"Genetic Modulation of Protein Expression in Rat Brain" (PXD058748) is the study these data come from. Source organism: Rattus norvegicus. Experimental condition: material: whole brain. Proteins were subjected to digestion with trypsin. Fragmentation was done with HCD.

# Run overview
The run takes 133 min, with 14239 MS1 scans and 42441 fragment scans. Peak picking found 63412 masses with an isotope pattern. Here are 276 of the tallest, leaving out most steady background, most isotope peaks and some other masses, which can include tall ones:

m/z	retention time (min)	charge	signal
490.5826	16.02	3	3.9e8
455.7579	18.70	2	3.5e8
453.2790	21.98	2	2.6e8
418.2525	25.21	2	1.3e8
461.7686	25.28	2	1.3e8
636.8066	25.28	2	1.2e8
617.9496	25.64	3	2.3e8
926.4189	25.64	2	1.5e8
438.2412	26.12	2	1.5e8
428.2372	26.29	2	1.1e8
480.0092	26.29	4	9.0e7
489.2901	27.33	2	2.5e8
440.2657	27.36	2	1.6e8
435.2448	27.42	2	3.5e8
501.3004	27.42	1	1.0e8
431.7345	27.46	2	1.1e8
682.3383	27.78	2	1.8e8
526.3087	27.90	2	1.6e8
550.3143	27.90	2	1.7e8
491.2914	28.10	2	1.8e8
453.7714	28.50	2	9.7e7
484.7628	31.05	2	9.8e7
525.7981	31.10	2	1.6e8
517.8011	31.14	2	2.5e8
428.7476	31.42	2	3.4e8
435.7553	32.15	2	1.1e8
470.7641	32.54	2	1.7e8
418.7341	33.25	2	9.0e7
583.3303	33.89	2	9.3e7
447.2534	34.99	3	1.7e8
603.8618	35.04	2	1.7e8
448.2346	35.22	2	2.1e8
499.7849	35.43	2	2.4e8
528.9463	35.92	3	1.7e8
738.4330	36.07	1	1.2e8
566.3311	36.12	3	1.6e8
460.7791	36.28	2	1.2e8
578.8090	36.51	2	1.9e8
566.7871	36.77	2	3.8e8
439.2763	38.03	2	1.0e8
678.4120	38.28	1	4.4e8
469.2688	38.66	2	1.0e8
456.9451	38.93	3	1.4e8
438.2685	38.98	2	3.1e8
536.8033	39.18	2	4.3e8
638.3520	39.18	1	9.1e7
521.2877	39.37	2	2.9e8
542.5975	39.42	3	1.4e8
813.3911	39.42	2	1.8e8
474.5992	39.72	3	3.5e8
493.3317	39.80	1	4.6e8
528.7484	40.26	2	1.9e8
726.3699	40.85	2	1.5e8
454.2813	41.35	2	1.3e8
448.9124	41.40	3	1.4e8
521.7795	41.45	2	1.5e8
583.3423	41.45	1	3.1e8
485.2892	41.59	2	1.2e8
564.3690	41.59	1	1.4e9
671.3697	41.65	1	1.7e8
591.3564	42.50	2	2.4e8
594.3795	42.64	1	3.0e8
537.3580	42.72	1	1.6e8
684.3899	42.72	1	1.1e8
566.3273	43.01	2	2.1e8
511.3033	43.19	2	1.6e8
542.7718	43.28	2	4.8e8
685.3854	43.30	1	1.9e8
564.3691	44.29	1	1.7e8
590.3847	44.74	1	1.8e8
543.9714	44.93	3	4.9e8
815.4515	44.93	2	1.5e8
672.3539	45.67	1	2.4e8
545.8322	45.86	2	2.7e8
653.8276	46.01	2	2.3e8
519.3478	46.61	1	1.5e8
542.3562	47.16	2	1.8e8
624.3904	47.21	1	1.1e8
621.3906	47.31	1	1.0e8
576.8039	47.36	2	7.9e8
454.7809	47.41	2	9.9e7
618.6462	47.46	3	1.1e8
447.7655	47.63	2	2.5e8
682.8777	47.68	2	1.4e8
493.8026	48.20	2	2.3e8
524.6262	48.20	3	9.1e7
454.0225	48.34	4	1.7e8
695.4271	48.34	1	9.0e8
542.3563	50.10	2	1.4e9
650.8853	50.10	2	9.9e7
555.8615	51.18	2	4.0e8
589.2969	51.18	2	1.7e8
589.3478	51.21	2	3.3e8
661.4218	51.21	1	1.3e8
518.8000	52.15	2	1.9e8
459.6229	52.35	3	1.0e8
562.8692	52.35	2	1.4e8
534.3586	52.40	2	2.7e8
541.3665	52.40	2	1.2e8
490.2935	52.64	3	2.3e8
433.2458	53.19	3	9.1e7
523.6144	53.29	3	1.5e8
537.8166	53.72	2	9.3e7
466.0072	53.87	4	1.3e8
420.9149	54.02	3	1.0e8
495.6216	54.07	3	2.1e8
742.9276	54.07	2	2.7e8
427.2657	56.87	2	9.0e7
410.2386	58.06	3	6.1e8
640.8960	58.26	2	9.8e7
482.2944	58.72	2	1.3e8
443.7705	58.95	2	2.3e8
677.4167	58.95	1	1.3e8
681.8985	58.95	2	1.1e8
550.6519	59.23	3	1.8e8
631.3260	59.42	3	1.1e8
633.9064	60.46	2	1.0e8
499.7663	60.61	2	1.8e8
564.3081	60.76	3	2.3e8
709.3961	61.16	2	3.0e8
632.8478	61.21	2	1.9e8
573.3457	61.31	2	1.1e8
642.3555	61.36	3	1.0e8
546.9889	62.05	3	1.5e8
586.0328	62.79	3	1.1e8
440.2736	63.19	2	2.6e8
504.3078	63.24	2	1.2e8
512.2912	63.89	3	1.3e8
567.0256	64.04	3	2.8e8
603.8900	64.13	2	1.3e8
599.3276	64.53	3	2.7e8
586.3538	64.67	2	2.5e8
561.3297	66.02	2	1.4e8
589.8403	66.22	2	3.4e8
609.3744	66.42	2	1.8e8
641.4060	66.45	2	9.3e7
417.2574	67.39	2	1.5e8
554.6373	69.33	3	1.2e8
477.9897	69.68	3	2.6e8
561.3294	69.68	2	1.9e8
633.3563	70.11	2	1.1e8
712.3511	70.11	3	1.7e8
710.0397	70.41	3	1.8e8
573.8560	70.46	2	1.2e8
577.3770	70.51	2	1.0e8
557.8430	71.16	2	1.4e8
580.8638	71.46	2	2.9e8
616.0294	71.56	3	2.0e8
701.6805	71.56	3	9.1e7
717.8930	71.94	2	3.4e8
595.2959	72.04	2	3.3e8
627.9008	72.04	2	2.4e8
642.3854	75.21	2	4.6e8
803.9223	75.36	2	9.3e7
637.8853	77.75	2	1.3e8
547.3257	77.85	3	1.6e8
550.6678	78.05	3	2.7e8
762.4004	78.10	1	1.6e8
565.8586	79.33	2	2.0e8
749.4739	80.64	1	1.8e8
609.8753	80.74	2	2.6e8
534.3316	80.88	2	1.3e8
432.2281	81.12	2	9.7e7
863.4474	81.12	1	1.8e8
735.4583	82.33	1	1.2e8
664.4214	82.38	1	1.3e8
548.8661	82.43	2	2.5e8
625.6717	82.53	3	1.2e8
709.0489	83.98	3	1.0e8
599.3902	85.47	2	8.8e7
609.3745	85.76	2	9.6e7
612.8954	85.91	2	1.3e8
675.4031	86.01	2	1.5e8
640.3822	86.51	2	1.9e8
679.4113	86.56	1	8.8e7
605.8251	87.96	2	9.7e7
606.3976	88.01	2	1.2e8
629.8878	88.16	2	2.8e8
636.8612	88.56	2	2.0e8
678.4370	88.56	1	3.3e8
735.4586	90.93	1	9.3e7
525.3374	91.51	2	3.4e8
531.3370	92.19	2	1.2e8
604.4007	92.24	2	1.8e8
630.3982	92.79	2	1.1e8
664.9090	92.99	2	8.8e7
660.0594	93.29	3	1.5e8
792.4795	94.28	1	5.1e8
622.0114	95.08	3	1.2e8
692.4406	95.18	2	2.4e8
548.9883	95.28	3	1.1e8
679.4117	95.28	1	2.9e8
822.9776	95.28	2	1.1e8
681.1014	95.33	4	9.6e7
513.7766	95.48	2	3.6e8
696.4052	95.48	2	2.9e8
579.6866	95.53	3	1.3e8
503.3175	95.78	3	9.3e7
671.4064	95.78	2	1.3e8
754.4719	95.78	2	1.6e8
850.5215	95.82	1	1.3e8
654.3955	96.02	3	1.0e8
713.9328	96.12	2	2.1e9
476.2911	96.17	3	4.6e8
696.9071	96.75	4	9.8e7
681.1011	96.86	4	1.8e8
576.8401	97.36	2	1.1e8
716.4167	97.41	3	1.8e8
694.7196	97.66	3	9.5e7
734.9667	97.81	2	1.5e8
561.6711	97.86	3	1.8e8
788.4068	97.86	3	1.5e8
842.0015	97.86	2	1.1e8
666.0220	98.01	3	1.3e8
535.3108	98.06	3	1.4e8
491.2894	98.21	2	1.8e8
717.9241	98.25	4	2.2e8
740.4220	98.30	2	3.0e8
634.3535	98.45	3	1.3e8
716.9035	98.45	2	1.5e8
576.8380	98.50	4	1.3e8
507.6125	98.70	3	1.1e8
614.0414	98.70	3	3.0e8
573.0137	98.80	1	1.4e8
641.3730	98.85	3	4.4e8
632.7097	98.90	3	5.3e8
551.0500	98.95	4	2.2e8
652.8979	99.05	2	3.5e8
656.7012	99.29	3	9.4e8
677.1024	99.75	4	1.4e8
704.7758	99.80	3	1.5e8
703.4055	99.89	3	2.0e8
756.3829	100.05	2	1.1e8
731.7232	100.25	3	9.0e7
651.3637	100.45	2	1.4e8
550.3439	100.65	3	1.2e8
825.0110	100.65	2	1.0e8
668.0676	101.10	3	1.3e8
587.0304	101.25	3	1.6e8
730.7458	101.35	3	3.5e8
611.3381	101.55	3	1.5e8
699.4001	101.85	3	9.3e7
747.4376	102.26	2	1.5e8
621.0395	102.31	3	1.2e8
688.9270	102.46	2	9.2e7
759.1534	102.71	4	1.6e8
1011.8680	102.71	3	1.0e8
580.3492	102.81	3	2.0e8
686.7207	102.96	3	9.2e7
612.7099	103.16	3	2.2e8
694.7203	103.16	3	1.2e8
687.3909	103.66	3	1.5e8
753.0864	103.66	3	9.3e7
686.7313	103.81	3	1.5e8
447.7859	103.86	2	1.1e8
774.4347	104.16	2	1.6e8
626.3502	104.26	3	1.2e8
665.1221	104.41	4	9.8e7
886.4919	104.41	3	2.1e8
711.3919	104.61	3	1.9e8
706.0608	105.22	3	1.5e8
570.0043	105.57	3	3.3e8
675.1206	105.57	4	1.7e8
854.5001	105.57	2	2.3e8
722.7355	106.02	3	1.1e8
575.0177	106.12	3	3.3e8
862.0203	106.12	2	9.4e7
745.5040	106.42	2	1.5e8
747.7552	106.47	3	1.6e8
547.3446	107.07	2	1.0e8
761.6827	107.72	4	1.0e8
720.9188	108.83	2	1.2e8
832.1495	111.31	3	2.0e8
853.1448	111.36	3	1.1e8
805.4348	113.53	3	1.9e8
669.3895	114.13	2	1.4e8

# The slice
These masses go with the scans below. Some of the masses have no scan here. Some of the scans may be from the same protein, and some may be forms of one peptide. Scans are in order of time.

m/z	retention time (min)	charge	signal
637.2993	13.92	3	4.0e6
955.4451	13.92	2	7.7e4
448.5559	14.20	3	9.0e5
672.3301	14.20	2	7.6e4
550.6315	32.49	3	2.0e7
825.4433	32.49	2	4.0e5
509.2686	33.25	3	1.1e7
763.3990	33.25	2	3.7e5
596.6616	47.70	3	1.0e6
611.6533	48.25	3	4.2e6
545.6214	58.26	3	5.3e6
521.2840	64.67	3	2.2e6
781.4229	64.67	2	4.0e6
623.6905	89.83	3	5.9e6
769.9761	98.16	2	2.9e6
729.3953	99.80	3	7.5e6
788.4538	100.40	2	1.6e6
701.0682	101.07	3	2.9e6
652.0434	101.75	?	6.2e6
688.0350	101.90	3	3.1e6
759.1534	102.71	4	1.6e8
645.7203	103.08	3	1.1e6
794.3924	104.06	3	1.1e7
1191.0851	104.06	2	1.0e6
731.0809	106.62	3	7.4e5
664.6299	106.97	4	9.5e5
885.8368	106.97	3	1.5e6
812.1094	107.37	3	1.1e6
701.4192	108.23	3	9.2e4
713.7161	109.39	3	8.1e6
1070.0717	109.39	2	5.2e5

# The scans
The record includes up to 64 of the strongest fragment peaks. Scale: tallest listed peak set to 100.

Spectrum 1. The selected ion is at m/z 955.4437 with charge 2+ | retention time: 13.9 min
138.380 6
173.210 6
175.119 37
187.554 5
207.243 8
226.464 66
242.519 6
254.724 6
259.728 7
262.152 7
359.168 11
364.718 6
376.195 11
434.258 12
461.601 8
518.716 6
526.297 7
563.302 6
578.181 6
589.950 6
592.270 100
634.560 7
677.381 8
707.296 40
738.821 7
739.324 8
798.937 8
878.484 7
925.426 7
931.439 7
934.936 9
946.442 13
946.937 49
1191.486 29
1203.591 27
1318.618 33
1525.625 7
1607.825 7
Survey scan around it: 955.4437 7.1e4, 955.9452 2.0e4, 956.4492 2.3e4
Best hit: [TMTpro]-EERPSQGDDSENSR
Estimated confidence: 0.99
Peak annotations: [(175.119, "y1+"), (262.152, "y2+"), (359.168, "y3-NH3+"), (376.195, "y3+"), (434.258, "b1+"), (563.302, "b2+"), (592.270, "y5+"), (707.296, "y6+"), (738.821, "y13++"), (739.324, "y13++ M+1"), (946.442, "prec-H2O++"), (946.937, "prec-NH3++"), (1191.486, "y11+"), (1203.591, "b8+"), (1318.618, "b9+")]

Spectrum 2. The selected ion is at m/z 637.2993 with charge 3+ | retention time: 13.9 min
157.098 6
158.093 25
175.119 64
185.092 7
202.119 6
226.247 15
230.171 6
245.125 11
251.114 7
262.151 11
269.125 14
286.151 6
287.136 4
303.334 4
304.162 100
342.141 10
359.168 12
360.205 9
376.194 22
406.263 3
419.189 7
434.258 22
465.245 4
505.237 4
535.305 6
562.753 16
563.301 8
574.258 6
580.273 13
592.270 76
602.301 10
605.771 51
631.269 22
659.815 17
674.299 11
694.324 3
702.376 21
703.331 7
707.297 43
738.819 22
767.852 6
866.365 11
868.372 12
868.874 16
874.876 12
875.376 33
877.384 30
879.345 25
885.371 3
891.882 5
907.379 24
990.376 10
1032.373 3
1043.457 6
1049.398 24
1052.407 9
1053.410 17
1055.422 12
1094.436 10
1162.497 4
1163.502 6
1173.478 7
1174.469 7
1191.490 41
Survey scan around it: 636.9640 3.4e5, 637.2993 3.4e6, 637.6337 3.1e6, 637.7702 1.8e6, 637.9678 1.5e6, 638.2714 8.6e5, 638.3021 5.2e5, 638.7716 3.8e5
The same neutral mass as scan 1, in a different charge state and at about the same time. Shared peaks include scan 1's b2+, y1+, y2+, y3+, y5+, y6+, y11+ and y13++.
Best hit: [TMTpro]-EERPSQGDDSENSR
Estimated confidence: 0.99
Peak annotations: [(157.098, "internal PS-CO"), (158.093, "y1-NH3+"), (175.119, "y1+"), (185.092, "internal PS"), (245.125, "y2-NH3+"), (262.151, "y2+"), (286.151, "internal ER"), (359.168, "y3-NH3+"), (360.205, "b3++"), (376.194, "y3+"), (406.263, "a1+"), (434.258, "b1+"), (505.237, "y4+"), (535.305, "a2+"), (563.301, "b2+"), (574.258, "y5-H2O+"), (592.270, "y5+"), (602.301, "b8++"), (659.815, "b9++"), (674.299, "y12++"), (694.324, "b10-H2O++"), (702.376, "b3-NH3+"), (703.331, "b10++"), (707.297, "y6+"), (738.819, "y13++"), (767.852, "b11++"), (879.345, "y8+"), (990.376, "y9-NH3+"), (1094.436, "y10+"), (1173.478, "y11-H2O+"), (1174.469, "y11-NH3+"), (1191.490, "y11+")]

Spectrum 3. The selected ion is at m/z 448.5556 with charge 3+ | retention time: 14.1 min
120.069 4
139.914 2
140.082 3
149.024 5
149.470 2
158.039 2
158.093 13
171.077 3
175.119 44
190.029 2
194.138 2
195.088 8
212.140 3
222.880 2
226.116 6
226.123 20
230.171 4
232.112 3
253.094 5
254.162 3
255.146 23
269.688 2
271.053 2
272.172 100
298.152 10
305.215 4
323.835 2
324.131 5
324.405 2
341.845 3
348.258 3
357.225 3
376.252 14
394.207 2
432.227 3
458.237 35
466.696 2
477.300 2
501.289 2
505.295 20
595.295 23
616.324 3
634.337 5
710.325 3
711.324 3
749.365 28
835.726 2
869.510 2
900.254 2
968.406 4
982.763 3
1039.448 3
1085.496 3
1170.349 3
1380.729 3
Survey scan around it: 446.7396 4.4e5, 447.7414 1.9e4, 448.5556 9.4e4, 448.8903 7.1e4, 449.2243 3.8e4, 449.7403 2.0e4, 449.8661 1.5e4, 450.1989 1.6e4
Best hit: [TMTpro]-AEEDHGEPR
Estimated confidence: 0.99
Peak annotations: [(158.093, "y1-NH3+"), (175.119, "y1+"), (195.088, "internal HG"), (253.094, "internal DH"), (254.162, "y2-H2O+"), (255.146, "y2-NH3+"), (272.172, "y2+"), (298.152, "y5++"), (305.215, "whole tag"), (324.131, "internal HGE"), (348.258, "a1+"), (376.252, "b1+"), (458.237, "y4+"), (477.300, "a2+"), (505.295, "b2+"), (595.295, "y5+"), (616.324, "b3-H2O+"), (634.337, "b3+"), (710.325, "y6+"), (749.365, "b4+"), (968.406, "y8+")]

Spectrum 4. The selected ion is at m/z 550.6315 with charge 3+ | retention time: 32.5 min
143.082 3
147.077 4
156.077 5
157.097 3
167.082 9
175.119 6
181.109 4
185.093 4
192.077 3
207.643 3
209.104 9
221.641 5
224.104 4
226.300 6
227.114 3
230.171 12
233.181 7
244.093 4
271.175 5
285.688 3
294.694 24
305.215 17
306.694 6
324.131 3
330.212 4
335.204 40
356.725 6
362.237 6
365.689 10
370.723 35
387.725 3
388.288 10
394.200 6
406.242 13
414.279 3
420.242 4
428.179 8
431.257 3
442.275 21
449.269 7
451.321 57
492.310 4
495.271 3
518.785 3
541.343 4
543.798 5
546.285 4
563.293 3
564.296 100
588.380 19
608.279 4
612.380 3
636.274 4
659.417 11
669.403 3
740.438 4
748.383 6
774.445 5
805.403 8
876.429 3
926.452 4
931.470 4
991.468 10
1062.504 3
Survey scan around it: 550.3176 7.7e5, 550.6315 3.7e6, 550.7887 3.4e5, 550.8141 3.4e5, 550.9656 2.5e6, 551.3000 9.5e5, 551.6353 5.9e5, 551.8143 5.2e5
Best hit: [TMTpro]-GSDPSGADAHK[TMTpro]
Estimated confidence: 0.99
Peak annotations: [(157.097, "internal PS-CO"), (167.082, "internal PS-H2O"), (181.109, "internal AH-CO"), (185.093, "internal PS"), (209.104, "internal AH"), (244.093, "internal GAD"), (294.694, "y2++"), (305.215, "whole tag"), (324.131, "internal DAH"), (330.212, "y3++"), (362.237, "b1+"), (387.725, "y4++"), (428.179, "internal PSGAD"), (431.257, "b2-H2O+"), (449.269, "b2+"), (451.321, "y1+"), (495.271, "y7++"), (543.798, "y8++"), (546.285, "b3-H2O+"), (564.296, "b3+"), (588.380, "y2+"), (659.417, "y3+"), (748.383, "b5+"), (774.445, "y4+"), (805.403, "b6+"), (991.468, "b8+"), (1062.504, "b9+")]

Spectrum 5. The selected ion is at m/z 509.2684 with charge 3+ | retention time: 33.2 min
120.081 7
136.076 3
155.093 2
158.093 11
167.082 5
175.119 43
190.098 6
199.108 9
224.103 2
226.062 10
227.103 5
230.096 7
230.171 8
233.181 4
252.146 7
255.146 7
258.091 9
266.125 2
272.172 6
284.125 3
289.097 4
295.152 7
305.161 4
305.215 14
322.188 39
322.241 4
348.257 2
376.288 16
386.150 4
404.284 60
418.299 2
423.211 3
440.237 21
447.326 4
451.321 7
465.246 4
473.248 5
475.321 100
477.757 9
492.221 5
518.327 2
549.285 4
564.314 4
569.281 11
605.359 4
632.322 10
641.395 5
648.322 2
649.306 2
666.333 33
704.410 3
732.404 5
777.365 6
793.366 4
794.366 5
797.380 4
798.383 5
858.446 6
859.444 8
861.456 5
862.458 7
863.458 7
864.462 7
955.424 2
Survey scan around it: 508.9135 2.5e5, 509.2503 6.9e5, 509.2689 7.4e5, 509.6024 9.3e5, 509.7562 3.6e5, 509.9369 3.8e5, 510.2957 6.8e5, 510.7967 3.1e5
Best hit: [TMTpro]-VAPC[Carbamidomethyl]QPEGAHR
Estimated confidence: 0.99
Peak annotations: [(158.093, "y1-NH3+"), (175.119, "y1+"), (199.108, "internal PE-CO"), (227.103, "internal PE"), (230.096, "internal PC[Carbamidomethyl]-CO"), (258.091, "internal PC[Carbamidomethyl]"), (266.125, "internal GAH"), (284.125, "internal PEG"), (289.097, "internal C[Carbamidomethyl]Q"), (295.152, "y2-NH3+"), (305.215, "whole tag"), (376.288, "a1+"), (386.150, "internal PC[Carbamidomethyl]Q"), (404.284, "b1+"), (423.211, "y4-NH3+"), (440.237, "y4+"), (447.326, "a2+"), (475.321, "b2+"), (492.221, "internal PEGAH"), (569.281, "y5+"), (648.322, "y6-H2O+"), (649.306, "y6-NH3+"), (666.333, "y6+"), (704.410, "a4+"), (732.404, "b4+"), (777.365, "y7-NH3+")]

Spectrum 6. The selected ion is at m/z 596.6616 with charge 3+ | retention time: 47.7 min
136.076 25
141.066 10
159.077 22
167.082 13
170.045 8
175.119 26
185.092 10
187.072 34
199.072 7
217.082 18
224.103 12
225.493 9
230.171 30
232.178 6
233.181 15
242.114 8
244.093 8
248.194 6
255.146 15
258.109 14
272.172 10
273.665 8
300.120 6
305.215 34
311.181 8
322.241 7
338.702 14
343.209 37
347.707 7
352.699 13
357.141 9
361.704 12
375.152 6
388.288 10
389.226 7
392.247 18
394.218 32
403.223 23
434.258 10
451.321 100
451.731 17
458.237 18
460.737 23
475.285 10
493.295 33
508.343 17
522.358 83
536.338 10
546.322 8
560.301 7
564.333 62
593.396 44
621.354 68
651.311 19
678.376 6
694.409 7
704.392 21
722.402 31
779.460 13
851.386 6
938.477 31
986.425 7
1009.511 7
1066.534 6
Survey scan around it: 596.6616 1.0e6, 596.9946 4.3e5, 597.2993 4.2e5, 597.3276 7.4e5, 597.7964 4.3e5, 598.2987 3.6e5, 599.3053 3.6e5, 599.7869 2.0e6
Best hit: [TMTpro]-STAGTTDAGEAAK[TMTpro]
Estimated confidence: 0.99
Peak annotations: [(141.066, "internal GT-H2O"), (159.077, "internal GT"), (187.072, "internal DA"), (199.072, "internal TD-H2O"), (217.082, "internal TD"), (244.093, "internal DAG"), (258.109, "internal AGE"), (305.215, "whole tag"), (375.152, "internal GTTD"), (392.247, "b1+"), (451.321, "y1+"), (475.285, "b2-H2O+"), (493.295, "b2+"), (522.358, "y2+"), (536.338, "a3+"), (546.322, "b3-H2O+"), (564.333, "b3+"), (593.396, "y3+"), (621.354, "b4+"), (694.409, "a5+"), (704.392, "b5-H2O+"), (722.402, "b5+"), (779.460, "y5+"), (938.477, "b7+"), (1009.511, "b8+"), (1066.534, "b9+")]

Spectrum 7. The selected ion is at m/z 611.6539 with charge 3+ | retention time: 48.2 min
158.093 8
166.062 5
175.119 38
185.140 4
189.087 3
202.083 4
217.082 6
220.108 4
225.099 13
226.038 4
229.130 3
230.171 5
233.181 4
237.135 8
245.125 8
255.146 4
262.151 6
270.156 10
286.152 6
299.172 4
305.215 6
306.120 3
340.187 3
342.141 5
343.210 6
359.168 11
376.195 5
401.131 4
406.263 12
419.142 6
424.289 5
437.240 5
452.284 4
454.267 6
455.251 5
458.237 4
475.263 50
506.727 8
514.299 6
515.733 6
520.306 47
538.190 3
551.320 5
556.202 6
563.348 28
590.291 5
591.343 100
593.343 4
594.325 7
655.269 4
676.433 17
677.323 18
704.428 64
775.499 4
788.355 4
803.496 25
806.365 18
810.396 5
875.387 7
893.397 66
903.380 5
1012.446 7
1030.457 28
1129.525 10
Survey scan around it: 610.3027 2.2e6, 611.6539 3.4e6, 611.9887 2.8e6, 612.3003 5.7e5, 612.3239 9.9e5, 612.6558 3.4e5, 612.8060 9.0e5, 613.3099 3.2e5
Best hit: [TMTpro]-TNALVHSESDVNSR
Estimated confidence: 0.99
Peak annotations: [(158.093, "y1-NH3+"), (175.119, "y1+"), (189.087, "internal SE-CO"), (202.083, "internal NS"), (217.082, "internal SE"), (225.099, "internal HS"), (229.130, "y4-H2O++"), (237.135, "internal VH"), (245.125, "y2-NH3+"), (262.151, "y2+"), (299.172, "internal NAL"), (305.215, "whole tag"), (359.168, "y3-NH3+"), (376.195, "y3+"), (406.263, "b1+"), (419.142, "internal SESD"), (458.237, "y4-NH3+"), (475.263, "y4+"), (506.727, "y9-H2O++"), (514.299, "b7++"), (515.733, "y9++"), (520.306, "b2+"), (563.348, "a3+"), (590.291, "y5+"), (591.343, "b3+"), (676.433, "a4+"), (677.323, "y6+"), (704.428, "b4+"), (775.499, "a5+"), (788.355, "y7-H2O+"), (803.496, "b5+"), (806.365, "y7+"), (875.387, "y8-H2O+"), (893.397, "y8+"), (1012.446, "y9-H2O+"), (1030.457, "y9+"), (1129.525, "y10+")]

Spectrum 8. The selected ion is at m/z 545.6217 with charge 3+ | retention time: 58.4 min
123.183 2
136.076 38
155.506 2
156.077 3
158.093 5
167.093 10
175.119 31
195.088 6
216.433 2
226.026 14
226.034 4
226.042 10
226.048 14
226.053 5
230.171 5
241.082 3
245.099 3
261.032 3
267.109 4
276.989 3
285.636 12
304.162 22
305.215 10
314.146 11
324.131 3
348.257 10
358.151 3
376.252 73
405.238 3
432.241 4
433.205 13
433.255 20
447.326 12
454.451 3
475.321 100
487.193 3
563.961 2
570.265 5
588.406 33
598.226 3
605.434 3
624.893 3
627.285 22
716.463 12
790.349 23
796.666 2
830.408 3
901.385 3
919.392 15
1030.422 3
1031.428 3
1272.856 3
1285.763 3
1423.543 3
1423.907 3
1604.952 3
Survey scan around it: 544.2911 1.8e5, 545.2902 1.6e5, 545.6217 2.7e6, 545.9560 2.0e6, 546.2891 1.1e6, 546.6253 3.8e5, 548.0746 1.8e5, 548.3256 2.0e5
Best hit: [TMTpro]-AVLQEYGHEER
Estimated confidence: 0.99
Peak annotations: [(136.076, "immonium Y"), (158.093, "y1-NH3+"), (167.093, "internal GH-CO"), (175.119, "y1+"), (195.088, "internal GH"), (267.109, "internal HE"), (285.636, "y4++"), (304.162, "y2+"), (305.215, "whole tag"), (314.146, "y5++"), (324.131, "internal GHE"), (348.257, "a1+"), (358.151, "internal YGH"), (376.252, "b1+"), (433.205, "y3+"), (447.326, "a2+"), (475.321, "b2+"), (487.193, "internal EYGH"), (570.265, "y4+"), (588.406, "b3+"), (627.285, "y5+"), (716.463, "b4+"), (790.349, "y6+"), (901.385, "y7-H2O+"), (919.392, "y7+"), (1030.422, "y8-NH3+"), (1031.428, "y8-NH3+ M+1")]

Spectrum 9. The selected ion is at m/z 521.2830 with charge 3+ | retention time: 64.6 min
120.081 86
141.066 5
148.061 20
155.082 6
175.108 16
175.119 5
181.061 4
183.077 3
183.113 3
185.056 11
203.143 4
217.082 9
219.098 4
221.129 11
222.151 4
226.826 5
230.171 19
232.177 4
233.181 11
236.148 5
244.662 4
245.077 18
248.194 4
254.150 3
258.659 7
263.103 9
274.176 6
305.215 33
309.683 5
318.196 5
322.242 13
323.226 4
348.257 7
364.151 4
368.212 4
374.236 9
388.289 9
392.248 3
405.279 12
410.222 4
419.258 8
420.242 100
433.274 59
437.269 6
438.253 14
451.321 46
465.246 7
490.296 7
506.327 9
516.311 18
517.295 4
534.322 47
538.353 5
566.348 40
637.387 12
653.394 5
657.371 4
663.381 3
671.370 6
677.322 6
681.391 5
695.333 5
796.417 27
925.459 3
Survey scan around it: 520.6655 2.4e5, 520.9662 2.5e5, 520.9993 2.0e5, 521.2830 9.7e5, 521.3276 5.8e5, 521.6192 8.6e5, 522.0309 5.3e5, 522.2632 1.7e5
Best hit: [TMTpro]-QTFDEADK[TMTpro]
Estimated confidence: 0.99
Peak annotations: [(120.081, "immonium F"), (217.082, "internal DE-CO"), (245.077, "internal DE"), (263.103, "internal FD"), (305.215, "whole tag"), (364.151, "internal TFD"), (405.279, "a1+"), (433.274, "b1+"), (451.321, "y1+"), (506.327, "a2+"), (516.311, "b2-H2O+"), (517.295, "b2-NH3+"), (534.322, "b2+"), (566.348, "y2+"), (637.387, "y3+"), (653.394, "a3+"), (663.381, "b3-H2O+"), (681.391, "b3+"), (796.417, "b4+"), (925.459, "b5+")]

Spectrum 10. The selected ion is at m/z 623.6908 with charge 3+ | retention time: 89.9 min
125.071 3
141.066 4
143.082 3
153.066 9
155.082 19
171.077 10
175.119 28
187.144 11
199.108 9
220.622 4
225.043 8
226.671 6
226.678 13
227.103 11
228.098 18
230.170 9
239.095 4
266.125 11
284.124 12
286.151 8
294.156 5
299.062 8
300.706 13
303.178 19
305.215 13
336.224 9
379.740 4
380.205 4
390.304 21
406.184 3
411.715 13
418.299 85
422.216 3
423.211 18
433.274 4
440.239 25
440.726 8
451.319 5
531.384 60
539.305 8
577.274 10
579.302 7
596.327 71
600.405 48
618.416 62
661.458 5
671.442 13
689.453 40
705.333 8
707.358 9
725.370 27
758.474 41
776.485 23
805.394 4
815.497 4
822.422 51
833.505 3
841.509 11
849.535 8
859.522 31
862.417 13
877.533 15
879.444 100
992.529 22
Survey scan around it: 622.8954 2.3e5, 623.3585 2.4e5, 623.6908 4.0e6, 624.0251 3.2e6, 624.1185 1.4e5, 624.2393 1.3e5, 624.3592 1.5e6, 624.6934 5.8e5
Best hit: [TMTpro]-ILSASTIGPEGVHQR
Estimated confidence: 0.99
Peak annotations: [(155.082, "internal GP"), (175.119, "y1+"), (199.108, "internal PE-CO"), (220.622, "y3++"), (227.103, "internal PE"), (266.125, "internal HQ"), (284.124, "internal GPE"), (286.151, "y2-NH3+"), (294.156, "internal GVH"), (303.178, "y2+"), (305.215, "whole tag"), (390.304, "a1+"), (411.715, "y7++"), (418.299, "b1+"), (422.216, "internal GVHQ"), (423.211, "y3-NH3+"), (440.239, "y3+"), (531.384, "b2+"), (539.305, "y4+"), (579.302, "y5-NH3+"), (596.327, "y5+"), (600.405, "b3-H2O+"), (618.416, "b3+"), (661.458, "a4+"), (671.442, "b4-H2O+"), (689.453, "b4+"), (707.358, "y6-H2O+"), (725.370, "y6+"), (758.474, "b5-H2O+"), (776.485, "b5+"), (805.394, "y7-NH3+"), (822.422, "y7+"), (849.535, "a6+"), (859.522, "b6-H2O+"), (862.417, "y8-NH3+"), (877.533, "b6+"), (879.444, "y8+"), (992.529, "y9+")]

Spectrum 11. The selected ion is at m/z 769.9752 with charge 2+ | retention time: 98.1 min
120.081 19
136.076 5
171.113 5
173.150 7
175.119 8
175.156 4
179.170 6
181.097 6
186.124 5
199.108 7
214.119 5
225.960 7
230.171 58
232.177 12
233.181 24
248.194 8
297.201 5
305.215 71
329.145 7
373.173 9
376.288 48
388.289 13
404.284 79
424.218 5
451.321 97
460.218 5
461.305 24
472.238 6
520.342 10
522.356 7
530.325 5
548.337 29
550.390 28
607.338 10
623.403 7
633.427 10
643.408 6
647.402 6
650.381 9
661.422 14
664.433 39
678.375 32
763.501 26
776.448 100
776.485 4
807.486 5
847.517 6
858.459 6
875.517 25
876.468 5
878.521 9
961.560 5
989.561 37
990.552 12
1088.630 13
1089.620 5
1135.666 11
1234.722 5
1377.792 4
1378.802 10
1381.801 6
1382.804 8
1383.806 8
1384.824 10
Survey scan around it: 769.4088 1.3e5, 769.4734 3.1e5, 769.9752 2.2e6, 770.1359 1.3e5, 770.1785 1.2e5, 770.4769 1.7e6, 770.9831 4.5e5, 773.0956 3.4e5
Best hit: [TMTpro]-VGSLDVNVK[TMTpro]
Estimated confidence: 0.99
Peak annotations: [(186.124, "internal VN-CO"), (214.119, "internal VN"), (305.215, "whole tag"), (329.145, "internal DVN"), (373.173, "internal GSLD"), (376.288, "a1+"), (404.284, "b1+"), (451.321, "y1+"), (461.305, "b2+"), (520.342, "a3+"), (530.325, "b3-H2O+"), (548.337, "b3+"), (550.390, "y2+"), (633.427, "a4+"), (643.408, "b4-H2O+"), (647.402, "y3-NH3+"), (661.422, "b4+"), (664.433, "y3+"), (763.501, "y4+"), (776.448, "b5+"), (847.517, "a6+"), (875.517, "b6+"), (878.521, "y5+"), (961.560, "a7+"), (989.561, "b7+"), (1088.630, "b8+"), (1135.666, "y8+")]

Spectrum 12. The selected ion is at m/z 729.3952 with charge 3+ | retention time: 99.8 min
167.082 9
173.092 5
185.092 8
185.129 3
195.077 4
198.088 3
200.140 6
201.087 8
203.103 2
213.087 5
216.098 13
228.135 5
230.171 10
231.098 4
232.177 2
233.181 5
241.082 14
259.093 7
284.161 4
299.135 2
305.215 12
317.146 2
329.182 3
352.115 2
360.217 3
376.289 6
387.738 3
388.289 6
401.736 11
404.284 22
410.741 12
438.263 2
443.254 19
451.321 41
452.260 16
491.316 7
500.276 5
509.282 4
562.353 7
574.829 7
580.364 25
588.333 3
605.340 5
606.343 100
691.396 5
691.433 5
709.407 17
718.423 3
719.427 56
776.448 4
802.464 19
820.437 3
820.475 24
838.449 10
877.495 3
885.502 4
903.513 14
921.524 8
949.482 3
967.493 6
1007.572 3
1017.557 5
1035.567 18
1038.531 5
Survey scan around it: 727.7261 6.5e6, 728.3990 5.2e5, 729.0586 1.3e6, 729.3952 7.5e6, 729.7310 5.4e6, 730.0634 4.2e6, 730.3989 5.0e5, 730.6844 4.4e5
Best hit: [TMTpro]-VSDLTTNLAEEEEK[TMTpro]
Estimated confidence: 0.99
Peak annotations: [(173.092, "internal AE-CO"), (185.092, "internal TT-H2O"), (185.129, "internal LA"), (198.088, "internal TN-H2O"), (200.140, "internal NL-CO"), (201.087, "internal AE"), (203.103, "internal TT"), (216.098, "internal TN"), (228.135, "internal NL"), (231.098, "internal EE-CO"), (241.082, "internal EE-H2O"), (259.093, "internal EE"), (299.135, "internal TTN-H2O"), (305.215, "whole tag"), (317.146, "internal TTN"), (329.182, "internal TNL"), (376.289, "a1+"), (404.284, "b1+"), (451.321, "y1+"), (491.316, "b2+"), (562.353, "y2-H2O+"), (580.364, "y2+"), (588.333, "b3-H2O+"), (606.343, "b3+"), (691.396, "y3-H2O+"), (691.433, "a4+"), (709.407, "y3+"), (719.427, "b4+"), (802.464, "b5-H2O+"), (820.437, "y4-H2O+"), (820.475, "b5+"), (838.449, "y4+"), (903.513, "b6-H2O+"), (921.524, "b6+"), (949.482, "y5-H2O+"), (967.493, "y5+"), (1007.572, "a7+"), (1017.557, "b7-H2O+"), (1035.567, "b7+"), (1038.531, "y6+")]

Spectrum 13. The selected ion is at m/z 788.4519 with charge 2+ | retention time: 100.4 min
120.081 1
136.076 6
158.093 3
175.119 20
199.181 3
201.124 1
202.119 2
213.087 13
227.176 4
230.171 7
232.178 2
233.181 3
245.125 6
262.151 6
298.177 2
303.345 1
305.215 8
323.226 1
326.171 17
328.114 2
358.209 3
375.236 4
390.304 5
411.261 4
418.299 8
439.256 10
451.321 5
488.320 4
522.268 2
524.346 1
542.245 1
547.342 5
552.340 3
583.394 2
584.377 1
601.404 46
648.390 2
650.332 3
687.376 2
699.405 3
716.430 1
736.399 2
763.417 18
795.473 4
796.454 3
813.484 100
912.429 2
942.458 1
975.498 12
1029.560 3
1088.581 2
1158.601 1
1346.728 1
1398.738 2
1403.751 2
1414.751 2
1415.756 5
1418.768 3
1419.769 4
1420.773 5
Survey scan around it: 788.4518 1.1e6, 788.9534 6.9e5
Best hit: [TMTpro]-LETDPDIIISR
Estimated confidence: 0.99
Peak annotations: [(158.093, "y1-NH3+"), (175.119, "y1+"), (199.181, "internal II-CO"), (201.124, "internal IS"), (213.087, "internal DP"), (227.176, "internal II"), (245.125, "y2-NH3+"), (262.151, "y2+"), (305.215, "whole tag"), (326.171, "internal PDI"), (328.114, "internal DPD"), (358.209, "y3-NH3+"), (375.236, "y3+"), (390.304, "a1+"), (418.299, "b1+"), (439.256, "internal PDII"), (488.320, "y4+"), (547.342, "b2+"), (552.340, "internal PDIII"), (583.394, "y5-H2O+"), (584.377, "y5-NH3+"), (601.404, "y5+"), (648.390, "b3+"), (699.405, "y6-NH3+"), (716.430, "y6+"), (763.417, "b4+"), (795.473, "y7-H2O+"), (796.454, "y7-NH3+"), (813.484, "y7+"), (975.498, "b6+"), (1029.560, "y9+"), (1088.581, "b7+"), (1158.601, "y10+")]

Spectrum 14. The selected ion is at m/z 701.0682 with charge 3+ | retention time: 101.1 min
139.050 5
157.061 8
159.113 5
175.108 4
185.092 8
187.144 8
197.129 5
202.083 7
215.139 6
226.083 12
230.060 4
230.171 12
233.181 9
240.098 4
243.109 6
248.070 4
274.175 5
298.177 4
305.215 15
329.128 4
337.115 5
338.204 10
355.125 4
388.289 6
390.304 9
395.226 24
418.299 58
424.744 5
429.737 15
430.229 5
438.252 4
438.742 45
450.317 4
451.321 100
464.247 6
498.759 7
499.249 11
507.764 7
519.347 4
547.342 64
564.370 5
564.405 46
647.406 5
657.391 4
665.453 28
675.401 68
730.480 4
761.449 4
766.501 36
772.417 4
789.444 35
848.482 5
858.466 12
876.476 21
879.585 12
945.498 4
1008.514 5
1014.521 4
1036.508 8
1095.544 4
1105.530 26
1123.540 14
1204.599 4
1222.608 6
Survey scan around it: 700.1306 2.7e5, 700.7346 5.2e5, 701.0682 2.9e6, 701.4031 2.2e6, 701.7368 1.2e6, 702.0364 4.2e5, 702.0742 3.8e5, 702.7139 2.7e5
Best hit: [TMTpro]-LEQNSC[Carbamidomethyl]SVITTLK[TMTpro]
Estimated confidence: 0.99
Peak annotations: [(187.144, "internal IT-CO"), (197.129, "internal IT-H2O"), (202.083, "internal NS"), (215.139, "internal IT"), (230.060, "internal SC[Carbamidomethyl]-H2O"), (243.109, "internal QN"), (248.070, "internal SC[Carbamidomethyl]"), (305.215, "whole tag"), (390.304, "a1+"), (418.299, "b1+"), (451.321, "y1+"), (519.347, "a2+"), (547.342, "b2+"), (564.405, "y2+"), (647.406, "a3+"), (657.391, "b3-H2O+"), (665.453, "y3+"), (675.401, "b3+"), (761.449, "a4+"), (766.501, "y4+"), (772.417, "b4-NH3+"), (789.444, "b4+"), (848.482, "a5+"), (858.466, "b5-H2O+"), (876.476, "b5+"), (879.585, "y5+"), (1008.514, "a6+"), (1036.508, "b6+"), (1095.544, "a7+"), (1105.530, "b7-H2O+"), (1123.540, "b7+"), (1204.599, "b8-H2O+"), (1222.608, "b8+")]

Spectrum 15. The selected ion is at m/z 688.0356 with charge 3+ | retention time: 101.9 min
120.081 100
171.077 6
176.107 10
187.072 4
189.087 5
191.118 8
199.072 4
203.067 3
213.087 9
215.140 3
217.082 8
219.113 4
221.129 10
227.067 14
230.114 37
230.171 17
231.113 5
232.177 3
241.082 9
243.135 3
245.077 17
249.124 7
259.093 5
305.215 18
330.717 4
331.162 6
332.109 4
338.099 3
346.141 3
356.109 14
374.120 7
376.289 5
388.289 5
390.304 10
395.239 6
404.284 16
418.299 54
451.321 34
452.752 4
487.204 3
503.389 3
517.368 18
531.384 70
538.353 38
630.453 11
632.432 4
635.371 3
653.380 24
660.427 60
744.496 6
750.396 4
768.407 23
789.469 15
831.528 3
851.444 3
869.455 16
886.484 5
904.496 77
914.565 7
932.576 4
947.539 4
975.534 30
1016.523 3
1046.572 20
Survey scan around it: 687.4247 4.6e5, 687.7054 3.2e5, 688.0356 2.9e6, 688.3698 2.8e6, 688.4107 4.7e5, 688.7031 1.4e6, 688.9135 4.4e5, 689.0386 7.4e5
Best hit: [TMTpro]-LLEEDAAFTDDSK[TMTpro]
Estimated confidence: 0.99
Peak annotations: [(120.081, "immonium F"), (187.072, "internal DA"), (189.087, "internal TD-CO"), (191.118, "internal AF-CO"), (199.072, "internal TD-H2O"), (203.067, "internal DS"), (215.140, "internal LE-CO"), (217.082, "internal TD"), (219.113, "internal AF"), (221.129, "internal FT-CO"), (227.067, "internal ED-H2O"), (231.113, "internal FT-H2O"), (241.082, "internal EE-H2O"), (243.135, "internal LE"), (245.077, "internal ED"), (249.124, "internal FT"), (259.093, "internal EE"), (305.215, "whole tag"), (332.109, "internal TDD"), (356.109, "internal EED-H2O"), (374.120, "internal EED"), (390.304, "a1+"), (418.299, "b1+"), (451.321, "y1+"), (487.204, "internal LEED"), (503.389, "a2+"), (531.384, "b2+"), (538.353, "y2+"), (632.432, "a3+"), (635.371, "y3-H2O+"), (653.380, "y3+"), (660.427, "b3+"), (750.396, "y4-H2O+"), (768.407, "y4+"), (789.469, "b4+"), (851.444, "y5-H2O+"), (869.455, "y5+"), (886.484, "b5-H2O+"), (904.496, "b5+"), (947.539, "a6+"), (975.534, "b6+"), (1016.523, "y6+"), (1046.572, "b7+")]

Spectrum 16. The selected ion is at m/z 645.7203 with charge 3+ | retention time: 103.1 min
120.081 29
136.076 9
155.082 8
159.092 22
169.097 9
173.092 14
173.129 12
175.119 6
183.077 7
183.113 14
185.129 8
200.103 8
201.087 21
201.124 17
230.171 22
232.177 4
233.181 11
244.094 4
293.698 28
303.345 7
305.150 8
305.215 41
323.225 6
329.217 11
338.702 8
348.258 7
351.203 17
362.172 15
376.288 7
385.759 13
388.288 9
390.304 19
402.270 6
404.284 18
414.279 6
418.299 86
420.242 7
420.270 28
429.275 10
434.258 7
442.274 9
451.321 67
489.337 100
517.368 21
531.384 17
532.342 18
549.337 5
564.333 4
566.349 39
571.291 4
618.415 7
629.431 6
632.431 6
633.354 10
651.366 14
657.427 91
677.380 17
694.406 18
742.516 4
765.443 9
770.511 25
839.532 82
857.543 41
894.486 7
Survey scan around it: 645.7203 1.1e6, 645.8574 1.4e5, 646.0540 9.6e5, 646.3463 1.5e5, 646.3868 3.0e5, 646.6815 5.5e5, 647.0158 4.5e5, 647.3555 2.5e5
Best hit: [TMTpro]-IAPALSIAEAQDK[TMTpro]
Estimated confidence: 0.99
Peak annotations: [(169.097, "internal AP"), (173.092, "internal AE-CO"), (173.129, "internal LS-CO"), (183.077, "internal AE-H2O"), (183.113, "internal LS-H2O"), (185.129, "internal AL"), (200.103, "internal AQ"), (201.087, "internal AE"), (201.124, "internal LS"), (244.094, "internal QD"), (305.215, "whole tag"), (338.702, "y3-H2O++"), (390.304, "a1+"), (418.299, "b1+"), (451.321, "y1+"), (489.337, "b2+"), (566.349, "y2+"), (629.431, "a4+"), (657.427, "b4+"), (677.380, "y3-NH3+"), (694.406, "y3+"), (742.516, "a5+"), (765.443, "y4+"), (770.511, "b5+"), (839.532, "b6-H2O+"), (857.543, "b6+"), (894.486, "y5+")]

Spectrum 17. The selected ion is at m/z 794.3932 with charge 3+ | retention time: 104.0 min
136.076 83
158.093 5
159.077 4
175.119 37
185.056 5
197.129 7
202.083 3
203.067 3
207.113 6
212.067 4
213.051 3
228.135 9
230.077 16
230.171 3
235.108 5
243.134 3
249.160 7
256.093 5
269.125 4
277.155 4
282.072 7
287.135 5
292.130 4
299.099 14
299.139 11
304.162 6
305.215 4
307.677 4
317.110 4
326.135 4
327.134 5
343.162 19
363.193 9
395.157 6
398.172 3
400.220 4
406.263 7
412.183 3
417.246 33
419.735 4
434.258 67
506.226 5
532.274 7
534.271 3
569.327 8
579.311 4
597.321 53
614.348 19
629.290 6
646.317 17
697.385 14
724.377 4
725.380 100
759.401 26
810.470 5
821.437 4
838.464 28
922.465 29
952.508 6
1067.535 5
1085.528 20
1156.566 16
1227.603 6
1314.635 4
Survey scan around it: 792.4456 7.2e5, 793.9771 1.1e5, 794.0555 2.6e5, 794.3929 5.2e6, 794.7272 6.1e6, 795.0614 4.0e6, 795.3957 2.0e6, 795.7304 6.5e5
Best hit: [TMTpro]-EYQLNDSAAYYLNDLER
Estimated confidence: 0.99
Peak annotations: [(136.076, "immonium Y"), (158.093, "y1-NH3+"), (159.077, "internal SA"), (175.119, "y1+"), (185.056, "internal DS-H2O"), (202.083, "internal ND-CO"), (203.067, "internal DS"), (207.113, "internal AY-CO"), (228.135, "internal LN"), (230.077, "internal ND"), (235.108, "internal AY"), (243.134, "internal LE"), (249.160, "internal YL-CO"), (277.155, "internal YL"), (287.135, "y2-NH3+"), (292.130, "internal YQ"), (299.099, "internal NDS-H2O"), (299.139, "internal YY-CO"), (304.162, "y2+"), (305.215, "whole tag"), (317.110, "internal NDS"), (327.134, "internal YY"), (343.162, "internal LND"), (398.172, "internal AYY"), (400.220, "y3-NH3+"), (406.263, "a1+"), (417.246, "y3+"), (434.258, "b1+"), (506.226, "internal YLND"), (532.274, "y4+"), (569.327, "a2+"), (579.311, "b2-H2O+"), (597.321, "b2+"), (629.290, "y5-NH3+"), (646.317, "y5+"), (697.385, "a3+"), (725.380, "b3+"), (759.401, "y6+"), (810.470, "a4+"), (821.437, "b4-NH3+"), (838.464, "b4+"), (922.465, "y7+"), (952.508, "b5+"), (1067.535, "b6+"), (1085.528, "y8+"), (1156.566, "y9+"), (1227.603, "y10+"), (1314.635, "y11+")]

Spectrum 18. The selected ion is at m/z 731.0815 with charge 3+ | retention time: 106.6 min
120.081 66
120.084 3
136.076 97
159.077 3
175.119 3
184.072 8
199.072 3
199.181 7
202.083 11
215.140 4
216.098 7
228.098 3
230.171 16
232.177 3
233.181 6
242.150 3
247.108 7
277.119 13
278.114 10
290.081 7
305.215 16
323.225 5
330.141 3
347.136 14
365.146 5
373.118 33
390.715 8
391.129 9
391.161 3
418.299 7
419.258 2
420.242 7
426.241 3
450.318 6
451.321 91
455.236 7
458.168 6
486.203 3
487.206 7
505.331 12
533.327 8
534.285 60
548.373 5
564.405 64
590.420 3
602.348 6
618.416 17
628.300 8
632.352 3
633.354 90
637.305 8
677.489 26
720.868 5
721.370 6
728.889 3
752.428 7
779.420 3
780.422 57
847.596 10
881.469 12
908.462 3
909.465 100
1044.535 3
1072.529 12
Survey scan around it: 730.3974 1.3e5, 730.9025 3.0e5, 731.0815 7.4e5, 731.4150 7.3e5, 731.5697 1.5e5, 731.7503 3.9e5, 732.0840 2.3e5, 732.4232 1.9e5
Best hit: [TMTpro]-GGDVFEYNSAGLLIK[TMTpro]
Estimated confidence: 0.99
Peak annotations: [(120.081, "immonium F"), (136.076, "immonium Y"), (159.077, "internal SA"), (184.072, "internal NS-H2O"), (202.083, "internal NS"), (216.098, "internal SAG"), (242.150, "internal AGL"), (277.119, "internal FE"), (278.114, "internal YN"), (305.215, "whole tag"), (330.141, "internal NSAG"), (347.136, "internal YNS-H2O"), (365.146, "internal YNS"), (419.258, "b2+"), (451.321, "y1+"), (534.285, "b3+"), (564.405, "y2+"), (633.354, "b4+"), (677.489, "y3+"), (752.428, "a5+"), (780.422, "b5+"), (847.596, "y5+"), (881.469, "a6+"), (909.465, "b6+"), (1044.535, "a7+"), (1072.529, "b7+")]

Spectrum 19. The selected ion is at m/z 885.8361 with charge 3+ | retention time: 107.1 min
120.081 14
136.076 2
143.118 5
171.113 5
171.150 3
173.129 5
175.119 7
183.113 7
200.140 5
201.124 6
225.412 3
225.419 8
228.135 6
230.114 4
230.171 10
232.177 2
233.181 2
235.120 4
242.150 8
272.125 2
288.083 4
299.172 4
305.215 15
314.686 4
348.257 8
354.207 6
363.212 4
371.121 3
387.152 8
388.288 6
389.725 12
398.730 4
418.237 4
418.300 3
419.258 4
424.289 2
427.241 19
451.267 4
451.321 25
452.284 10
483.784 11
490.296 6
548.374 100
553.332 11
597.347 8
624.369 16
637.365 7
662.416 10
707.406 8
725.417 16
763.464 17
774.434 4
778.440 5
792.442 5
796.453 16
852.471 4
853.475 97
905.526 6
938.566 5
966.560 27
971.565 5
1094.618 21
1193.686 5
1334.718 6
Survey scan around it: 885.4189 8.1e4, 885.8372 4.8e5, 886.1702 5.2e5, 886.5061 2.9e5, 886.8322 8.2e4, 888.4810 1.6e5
Best hit: [TMTpro]-FTATAGIQVVGDDLTVTNPK[TMTpro]
Estimated confidence: 0.99
Peak annotations: [(120.081, "immonium F"), (143.118, "internal GI-CO"), (171.113, "internal GI"), (173.129, "internal TV-CO"), (183.113, "internal TV-H2O"), (200.140, "internal QV-CO"), (201.124, "internal TV"), (228.135, "internal QV"), (230.114, "internal TAG"), (242.150, "internal IQ"), (272.125, "internal VGD"), (288.083, "internal GDD"), (299.172, "internal GIQ"), (305.215, "whole tag"), (387.152, "internal VGDD"), (424.289, "a1+"), (451.321, "y1+"), (452.284, "b1+"), (548.374, "y2+"), (553.332, "b2+"), (624.369, "b3+"), (662.416, "y3+"), (707.406, "b4-H2O+"), (725.417, "b4+"), (763.464, "y4+"), (778.440, "b5-H2O+"), (796.453, "b5+"), (853.475, "b6+"), (938.566, "a7+"), (966.560, "b7+"), (1094.618, "b8+"), (1193.686, "b9+")]

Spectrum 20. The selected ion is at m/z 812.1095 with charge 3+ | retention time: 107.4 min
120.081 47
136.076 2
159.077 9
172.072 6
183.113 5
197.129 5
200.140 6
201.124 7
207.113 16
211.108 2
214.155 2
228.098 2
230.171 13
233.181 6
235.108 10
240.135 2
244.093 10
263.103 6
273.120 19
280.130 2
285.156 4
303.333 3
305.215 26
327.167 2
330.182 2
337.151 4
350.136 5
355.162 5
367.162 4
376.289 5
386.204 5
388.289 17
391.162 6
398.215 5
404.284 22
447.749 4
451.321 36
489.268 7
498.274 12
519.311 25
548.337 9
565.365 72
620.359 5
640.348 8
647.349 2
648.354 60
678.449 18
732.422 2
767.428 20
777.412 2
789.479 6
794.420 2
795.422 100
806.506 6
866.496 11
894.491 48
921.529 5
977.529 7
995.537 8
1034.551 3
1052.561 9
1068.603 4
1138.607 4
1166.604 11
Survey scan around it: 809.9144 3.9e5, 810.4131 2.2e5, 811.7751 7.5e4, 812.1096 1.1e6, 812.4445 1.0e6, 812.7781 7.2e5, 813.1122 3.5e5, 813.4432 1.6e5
Best hit: [TMTpro]-VDEFVTGNLSFDQINK[TMTpro]
Estimated confidence: 0.99
Peak annotations: [(120.081, "immonium F"), (159.077, "internal TG"), (172.072, "internal GN"), (183.113, "internal VT-H2O"), (201.124, "internal VT"), (207.113, "internal SF-CO"), (235.108, "internal SF"), (244.093, "internal DQ"), (263.103, "internal FD"), (273.120, "internal TGN"), (285.156, "internal GNL"), (305.215, "whole tag"), (350.136, "internal SFD"), (376.289, "a1+"), (386.204, "internal TGNL"), (391.162, "internal FDQ"), (404.284, "b1+"), (451.321, "y1+"), (519.311, "b2+"), (548.337, "y2-NH3+"), (565.365, "y2+"), (620.359, "a3+"), (648.354, "b3+"), (678.449, "y3+"), (767.428, "a4+"), (777.412, "b4-H2O+"), (789.479, "y4-NH3+"), (795.422, "b4+"), (806.506, "y4+"), (866.496, "a5+"), (894.491, "b5+"), (921.529, "y5+"), (977.529, "b6-H2O+"), (995.537, "b6+"), (1034.551, "b7-H2O+"), (1052.561, "b7+"), (1068.603, "y6+"), (1138.607, "y7-NH3+"), (1166.604, "b8+")]

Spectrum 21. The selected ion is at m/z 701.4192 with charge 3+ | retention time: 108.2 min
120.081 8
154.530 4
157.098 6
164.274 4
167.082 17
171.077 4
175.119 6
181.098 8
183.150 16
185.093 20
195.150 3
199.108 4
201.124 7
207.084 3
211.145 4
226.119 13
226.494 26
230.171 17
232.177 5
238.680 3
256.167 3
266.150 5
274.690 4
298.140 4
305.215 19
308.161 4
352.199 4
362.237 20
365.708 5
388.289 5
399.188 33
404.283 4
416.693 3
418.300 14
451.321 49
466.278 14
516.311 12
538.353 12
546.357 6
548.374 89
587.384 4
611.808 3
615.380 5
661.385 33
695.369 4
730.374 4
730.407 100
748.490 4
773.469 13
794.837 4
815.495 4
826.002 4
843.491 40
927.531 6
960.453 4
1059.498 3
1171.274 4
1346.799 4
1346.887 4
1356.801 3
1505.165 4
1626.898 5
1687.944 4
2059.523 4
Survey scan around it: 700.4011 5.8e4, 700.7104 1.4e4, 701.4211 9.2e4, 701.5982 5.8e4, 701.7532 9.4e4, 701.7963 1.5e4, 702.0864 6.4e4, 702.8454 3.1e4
Best hit: [TMTpro]-GPGVDLPSVDLSLPK[TMTpro]
Estimated confidence: 0.99
Peak annotations: [(157.098, "internal GV"), (167.082, "internal PS-H2O"), (183.150, "internal LP-CO"), (185.093, "internal PS"), (201.124, "internal LS"), (211.145, "internal LP"), (274.690, "y2++"), (305.215, "whole tag"), (362.237, "b1+"), (399.188, "internal PSVD"), (451.321, "y1+"), (516.311, "b3+"), (548.374, "y2+"), (587.384, "a4+"), (615.380, "b4+"), (730.407, "b5+"), (748.490, "y4+"), (815.495, "a6+"), (843.491, "b6+")]

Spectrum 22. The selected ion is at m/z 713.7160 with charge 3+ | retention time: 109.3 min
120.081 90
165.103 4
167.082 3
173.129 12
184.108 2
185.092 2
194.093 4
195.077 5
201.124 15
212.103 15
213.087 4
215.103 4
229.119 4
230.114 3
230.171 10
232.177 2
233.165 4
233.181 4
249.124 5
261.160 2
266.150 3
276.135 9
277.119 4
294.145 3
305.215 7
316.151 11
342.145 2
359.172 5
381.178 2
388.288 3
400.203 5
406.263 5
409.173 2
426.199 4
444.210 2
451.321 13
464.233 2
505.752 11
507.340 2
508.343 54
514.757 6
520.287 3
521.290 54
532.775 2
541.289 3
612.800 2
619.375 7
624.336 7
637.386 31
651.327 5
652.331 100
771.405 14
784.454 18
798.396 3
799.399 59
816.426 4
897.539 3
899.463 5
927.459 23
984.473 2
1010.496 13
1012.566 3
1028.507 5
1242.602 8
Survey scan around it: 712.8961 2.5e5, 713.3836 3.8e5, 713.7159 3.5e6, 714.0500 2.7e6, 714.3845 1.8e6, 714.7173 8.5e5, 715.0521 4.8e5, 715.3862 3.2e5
Best hit: [TMTpro]-TDMFQTVDLFEGK[TMTpro]
Estimated confidence: 0.99
Peak annotations: [(120.081, "immonium F"), (173.129, "internal TV-CO"), (201.124, "internal TV"), (212.103, "internal QT-H2O"), (215.103, "internal VD"), (229.119, "internal DL"), (230.114, "internal QT"), (233.165, "internal LF-CO"), (249.124, "internal FE-CO"), (261.160, "internal LF"), (276.135, "internal FQ"), (277.119, "internal FE"), (305.215, "whole tag"), (316.151, "internal TVD"), (406.263, "b1+"), (444.210, "internal QTVD"), (451.321, "y1+"), (508.343, "y2+"), (521.290, "b2+"), (619.375, "y3-H2O+"), (624.336, "a3+"), (637.386, "y3+"), (652.331, "b3+"), (771.405, "a4+"), (784.454, "y4+"), (799.399, "b4+"), (897.539, "y5+"), (899.463, "a5+"), (927.459, "b5+"), (1010.496, "b6-H2O+"), (1012.566, "y6+"), (1028.507, "b6+"), (1242.602, "b8+")]

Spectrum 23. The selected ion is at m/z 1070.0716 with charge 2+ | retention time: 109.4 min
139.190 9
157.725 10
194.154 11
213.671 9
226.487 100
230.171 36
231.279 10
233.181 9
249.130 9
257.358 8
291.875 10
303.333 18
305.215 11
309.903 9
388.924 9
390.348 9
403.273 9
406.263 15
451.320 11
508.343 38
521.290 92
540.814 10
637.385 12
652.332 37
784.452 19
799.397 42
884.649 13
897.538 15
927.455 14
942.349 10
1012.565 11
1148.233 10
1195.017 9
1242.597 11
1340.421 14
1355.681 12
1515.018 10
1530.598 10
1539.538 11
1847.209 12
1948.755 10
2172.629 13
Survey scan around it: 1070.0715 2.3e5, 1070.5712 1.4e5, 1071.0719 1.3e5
The same neutral mass as scan 22, in a different charge state and at about the same time. Shared peaks include that scan's b5+, b8+, y1+, y2+, y3+, y4+, y5+ and y6+.
Best hit: [TMTpro]-TDMFQTVDLFEGK[TMTpro]
Estimated confidence: 0.99
Peak annotations: [(305.215, "whole tag"), (406.263, "b1+"), (451.320, "y1+"), (508.343, "y2+"), (521.290, "b2+"), (637.385, "y3+"), (652.332, "b3+"), (784.452, "y4+"), (799.397, "b4+"), (897.538, "y5+"), (927.455, "b5+"), (1012.565, "y6+"), (1242.597, "b8+"), (1355.681, "b9+")]

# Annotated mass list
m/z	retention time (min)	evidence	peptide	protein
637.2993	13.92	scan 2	[TMTpro]-EERPSQGDDSENSR	Afdn
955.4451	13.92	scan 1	[TMTpro]-EERPSQGDDSENSR	Afdn
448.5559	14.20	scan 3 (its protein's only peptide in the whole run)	[TMTpro]-AEEDHGEPR	Minar1 (rests on one peptide)
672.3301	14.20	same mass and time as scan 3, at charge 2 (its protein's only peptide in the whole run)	[TMTpro]-AEEDHGEPR	Minar1 (rests on one peptide)
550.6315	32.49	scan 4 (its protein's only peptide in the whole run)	[TMTpro]-GSDPSGADAHK[TMTpro]	Epb41l2 (rests on one peptide)
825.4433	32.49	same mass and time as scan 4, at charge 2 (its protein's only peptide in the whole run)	[TMTpro]-GSDPSGADAHK[TMTpro]	Epb41l2 (rests on one peptide)
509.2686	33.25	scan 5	[TMTpro]-VAPC[Carbamidomethyl]QPEGAHR	Plch2
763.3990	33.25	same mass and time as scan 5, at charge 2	[TMTpro]-VAPC[Carbamidomethyl]QPEGAHR	Plch2
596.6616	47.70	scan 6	[TMTpro]-STAGTTDAGEAAK[TMTpro]	Map7d2
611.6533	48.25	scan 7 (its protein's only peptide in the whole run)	[TMTpro]-TNALVHSESDVNSR	Gabra4 (rests on one peptide)
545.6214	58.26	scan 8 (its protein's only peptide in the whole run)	[TMTpro]-AVLQEYGHEER	Trim32 (rests on one peptide)
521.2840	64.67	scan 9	[TMTpro]-QTFDEADK[TMTpro]	Plch2
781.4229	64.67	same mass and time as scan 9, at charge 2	[TMTpro]-QTFDEADK[TMTpro]	Plch2
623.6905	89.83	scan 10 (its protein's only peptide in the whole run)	[TMTpro]-ILSASTIGPEGVHQR	Pakap (rests on one peptide)
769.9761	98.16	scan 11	[TMTpro]-VGSLDVNVK[TMTpro]	Ahnak
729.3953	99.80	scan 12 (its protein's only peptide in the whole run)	[TMTpro]-VSDLTTNLAEEEEK[TMTpro]	Myh11 (rests on one peptide)
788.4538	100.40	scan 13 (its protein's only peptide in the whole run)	[TMTpro]-LETDPDIIISR	Ppcs (rests on one peptide)
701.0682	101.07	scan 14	[TMTpro]-LEQNSC[Carbamidomethyl]SVITTLK[TMTpro]	Wdfy1
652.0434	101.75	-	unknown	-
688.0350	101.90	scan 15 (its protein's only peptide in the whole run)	[TMTpro]-LLEEDAAFTDDSK[TMTpro]	Rtp2 (rests on one peptide)
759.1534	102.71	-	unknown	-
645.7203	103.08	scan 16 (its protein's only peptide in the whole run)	[TMTpro]-IAPALSIAEAQDK[TMTpro]	Snx19 (rests on one peptide)
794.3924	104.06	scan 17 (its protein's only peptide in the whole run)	[TMTpro]-EYQLNDSAAYYLNDLER	Gnai2 (rests on one peptide)
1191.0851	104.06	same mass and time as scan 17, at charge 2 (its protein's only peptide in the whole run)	[TMTpro]-EYQLNDSAAYYLNDLER	Gnai2 (rests on one peptide)
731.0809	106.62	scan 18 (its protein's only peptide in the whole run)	[TMTpro]-GGDVFEYNSAGLLIK[TMTpro]	Tenm4 (rests on one peptide)
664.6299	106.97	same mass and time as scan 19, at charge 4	[TMTpro]-FTATAGIQVVGDDLTVTNPK[TMTpro]	Eno1
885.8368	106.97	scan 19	[TMTpro]-FTATAGIQVVGDDLTVTNPK[TMTpro]	Eno1
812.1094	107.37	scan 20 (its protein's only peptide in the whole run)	[TMTpro]-VDEFVTGNLSFDQINK[TMTpro]	Adh5 (rests on one peptide)
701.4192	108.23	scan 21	[TMTpro]-GPGVDLPSVDLSLPK[TMTpro]	Ahnak
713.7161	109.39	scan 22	[TMTpro]-TDMFQTVDLFEGK[TMTpro]	Tagln
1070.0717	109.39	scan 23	[TMTpro]-TDMFQTVDLFEGK[TMTpro]	Tagln

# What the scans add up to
- Scans 5 and 9: 2 peptides of Phosphoinositide phospholipase C (Plch2, A0A8I6GE85). These scans cover residues 255-262 and 1201-1211 of its 1243 residues.
- Scans 11 and 21: 2 peptides of AHNAK nucleoprotein (Ahnak, A0ABK0LFP9). These scans cover residues 290-298 and 5084-5098 of its 5678 residues.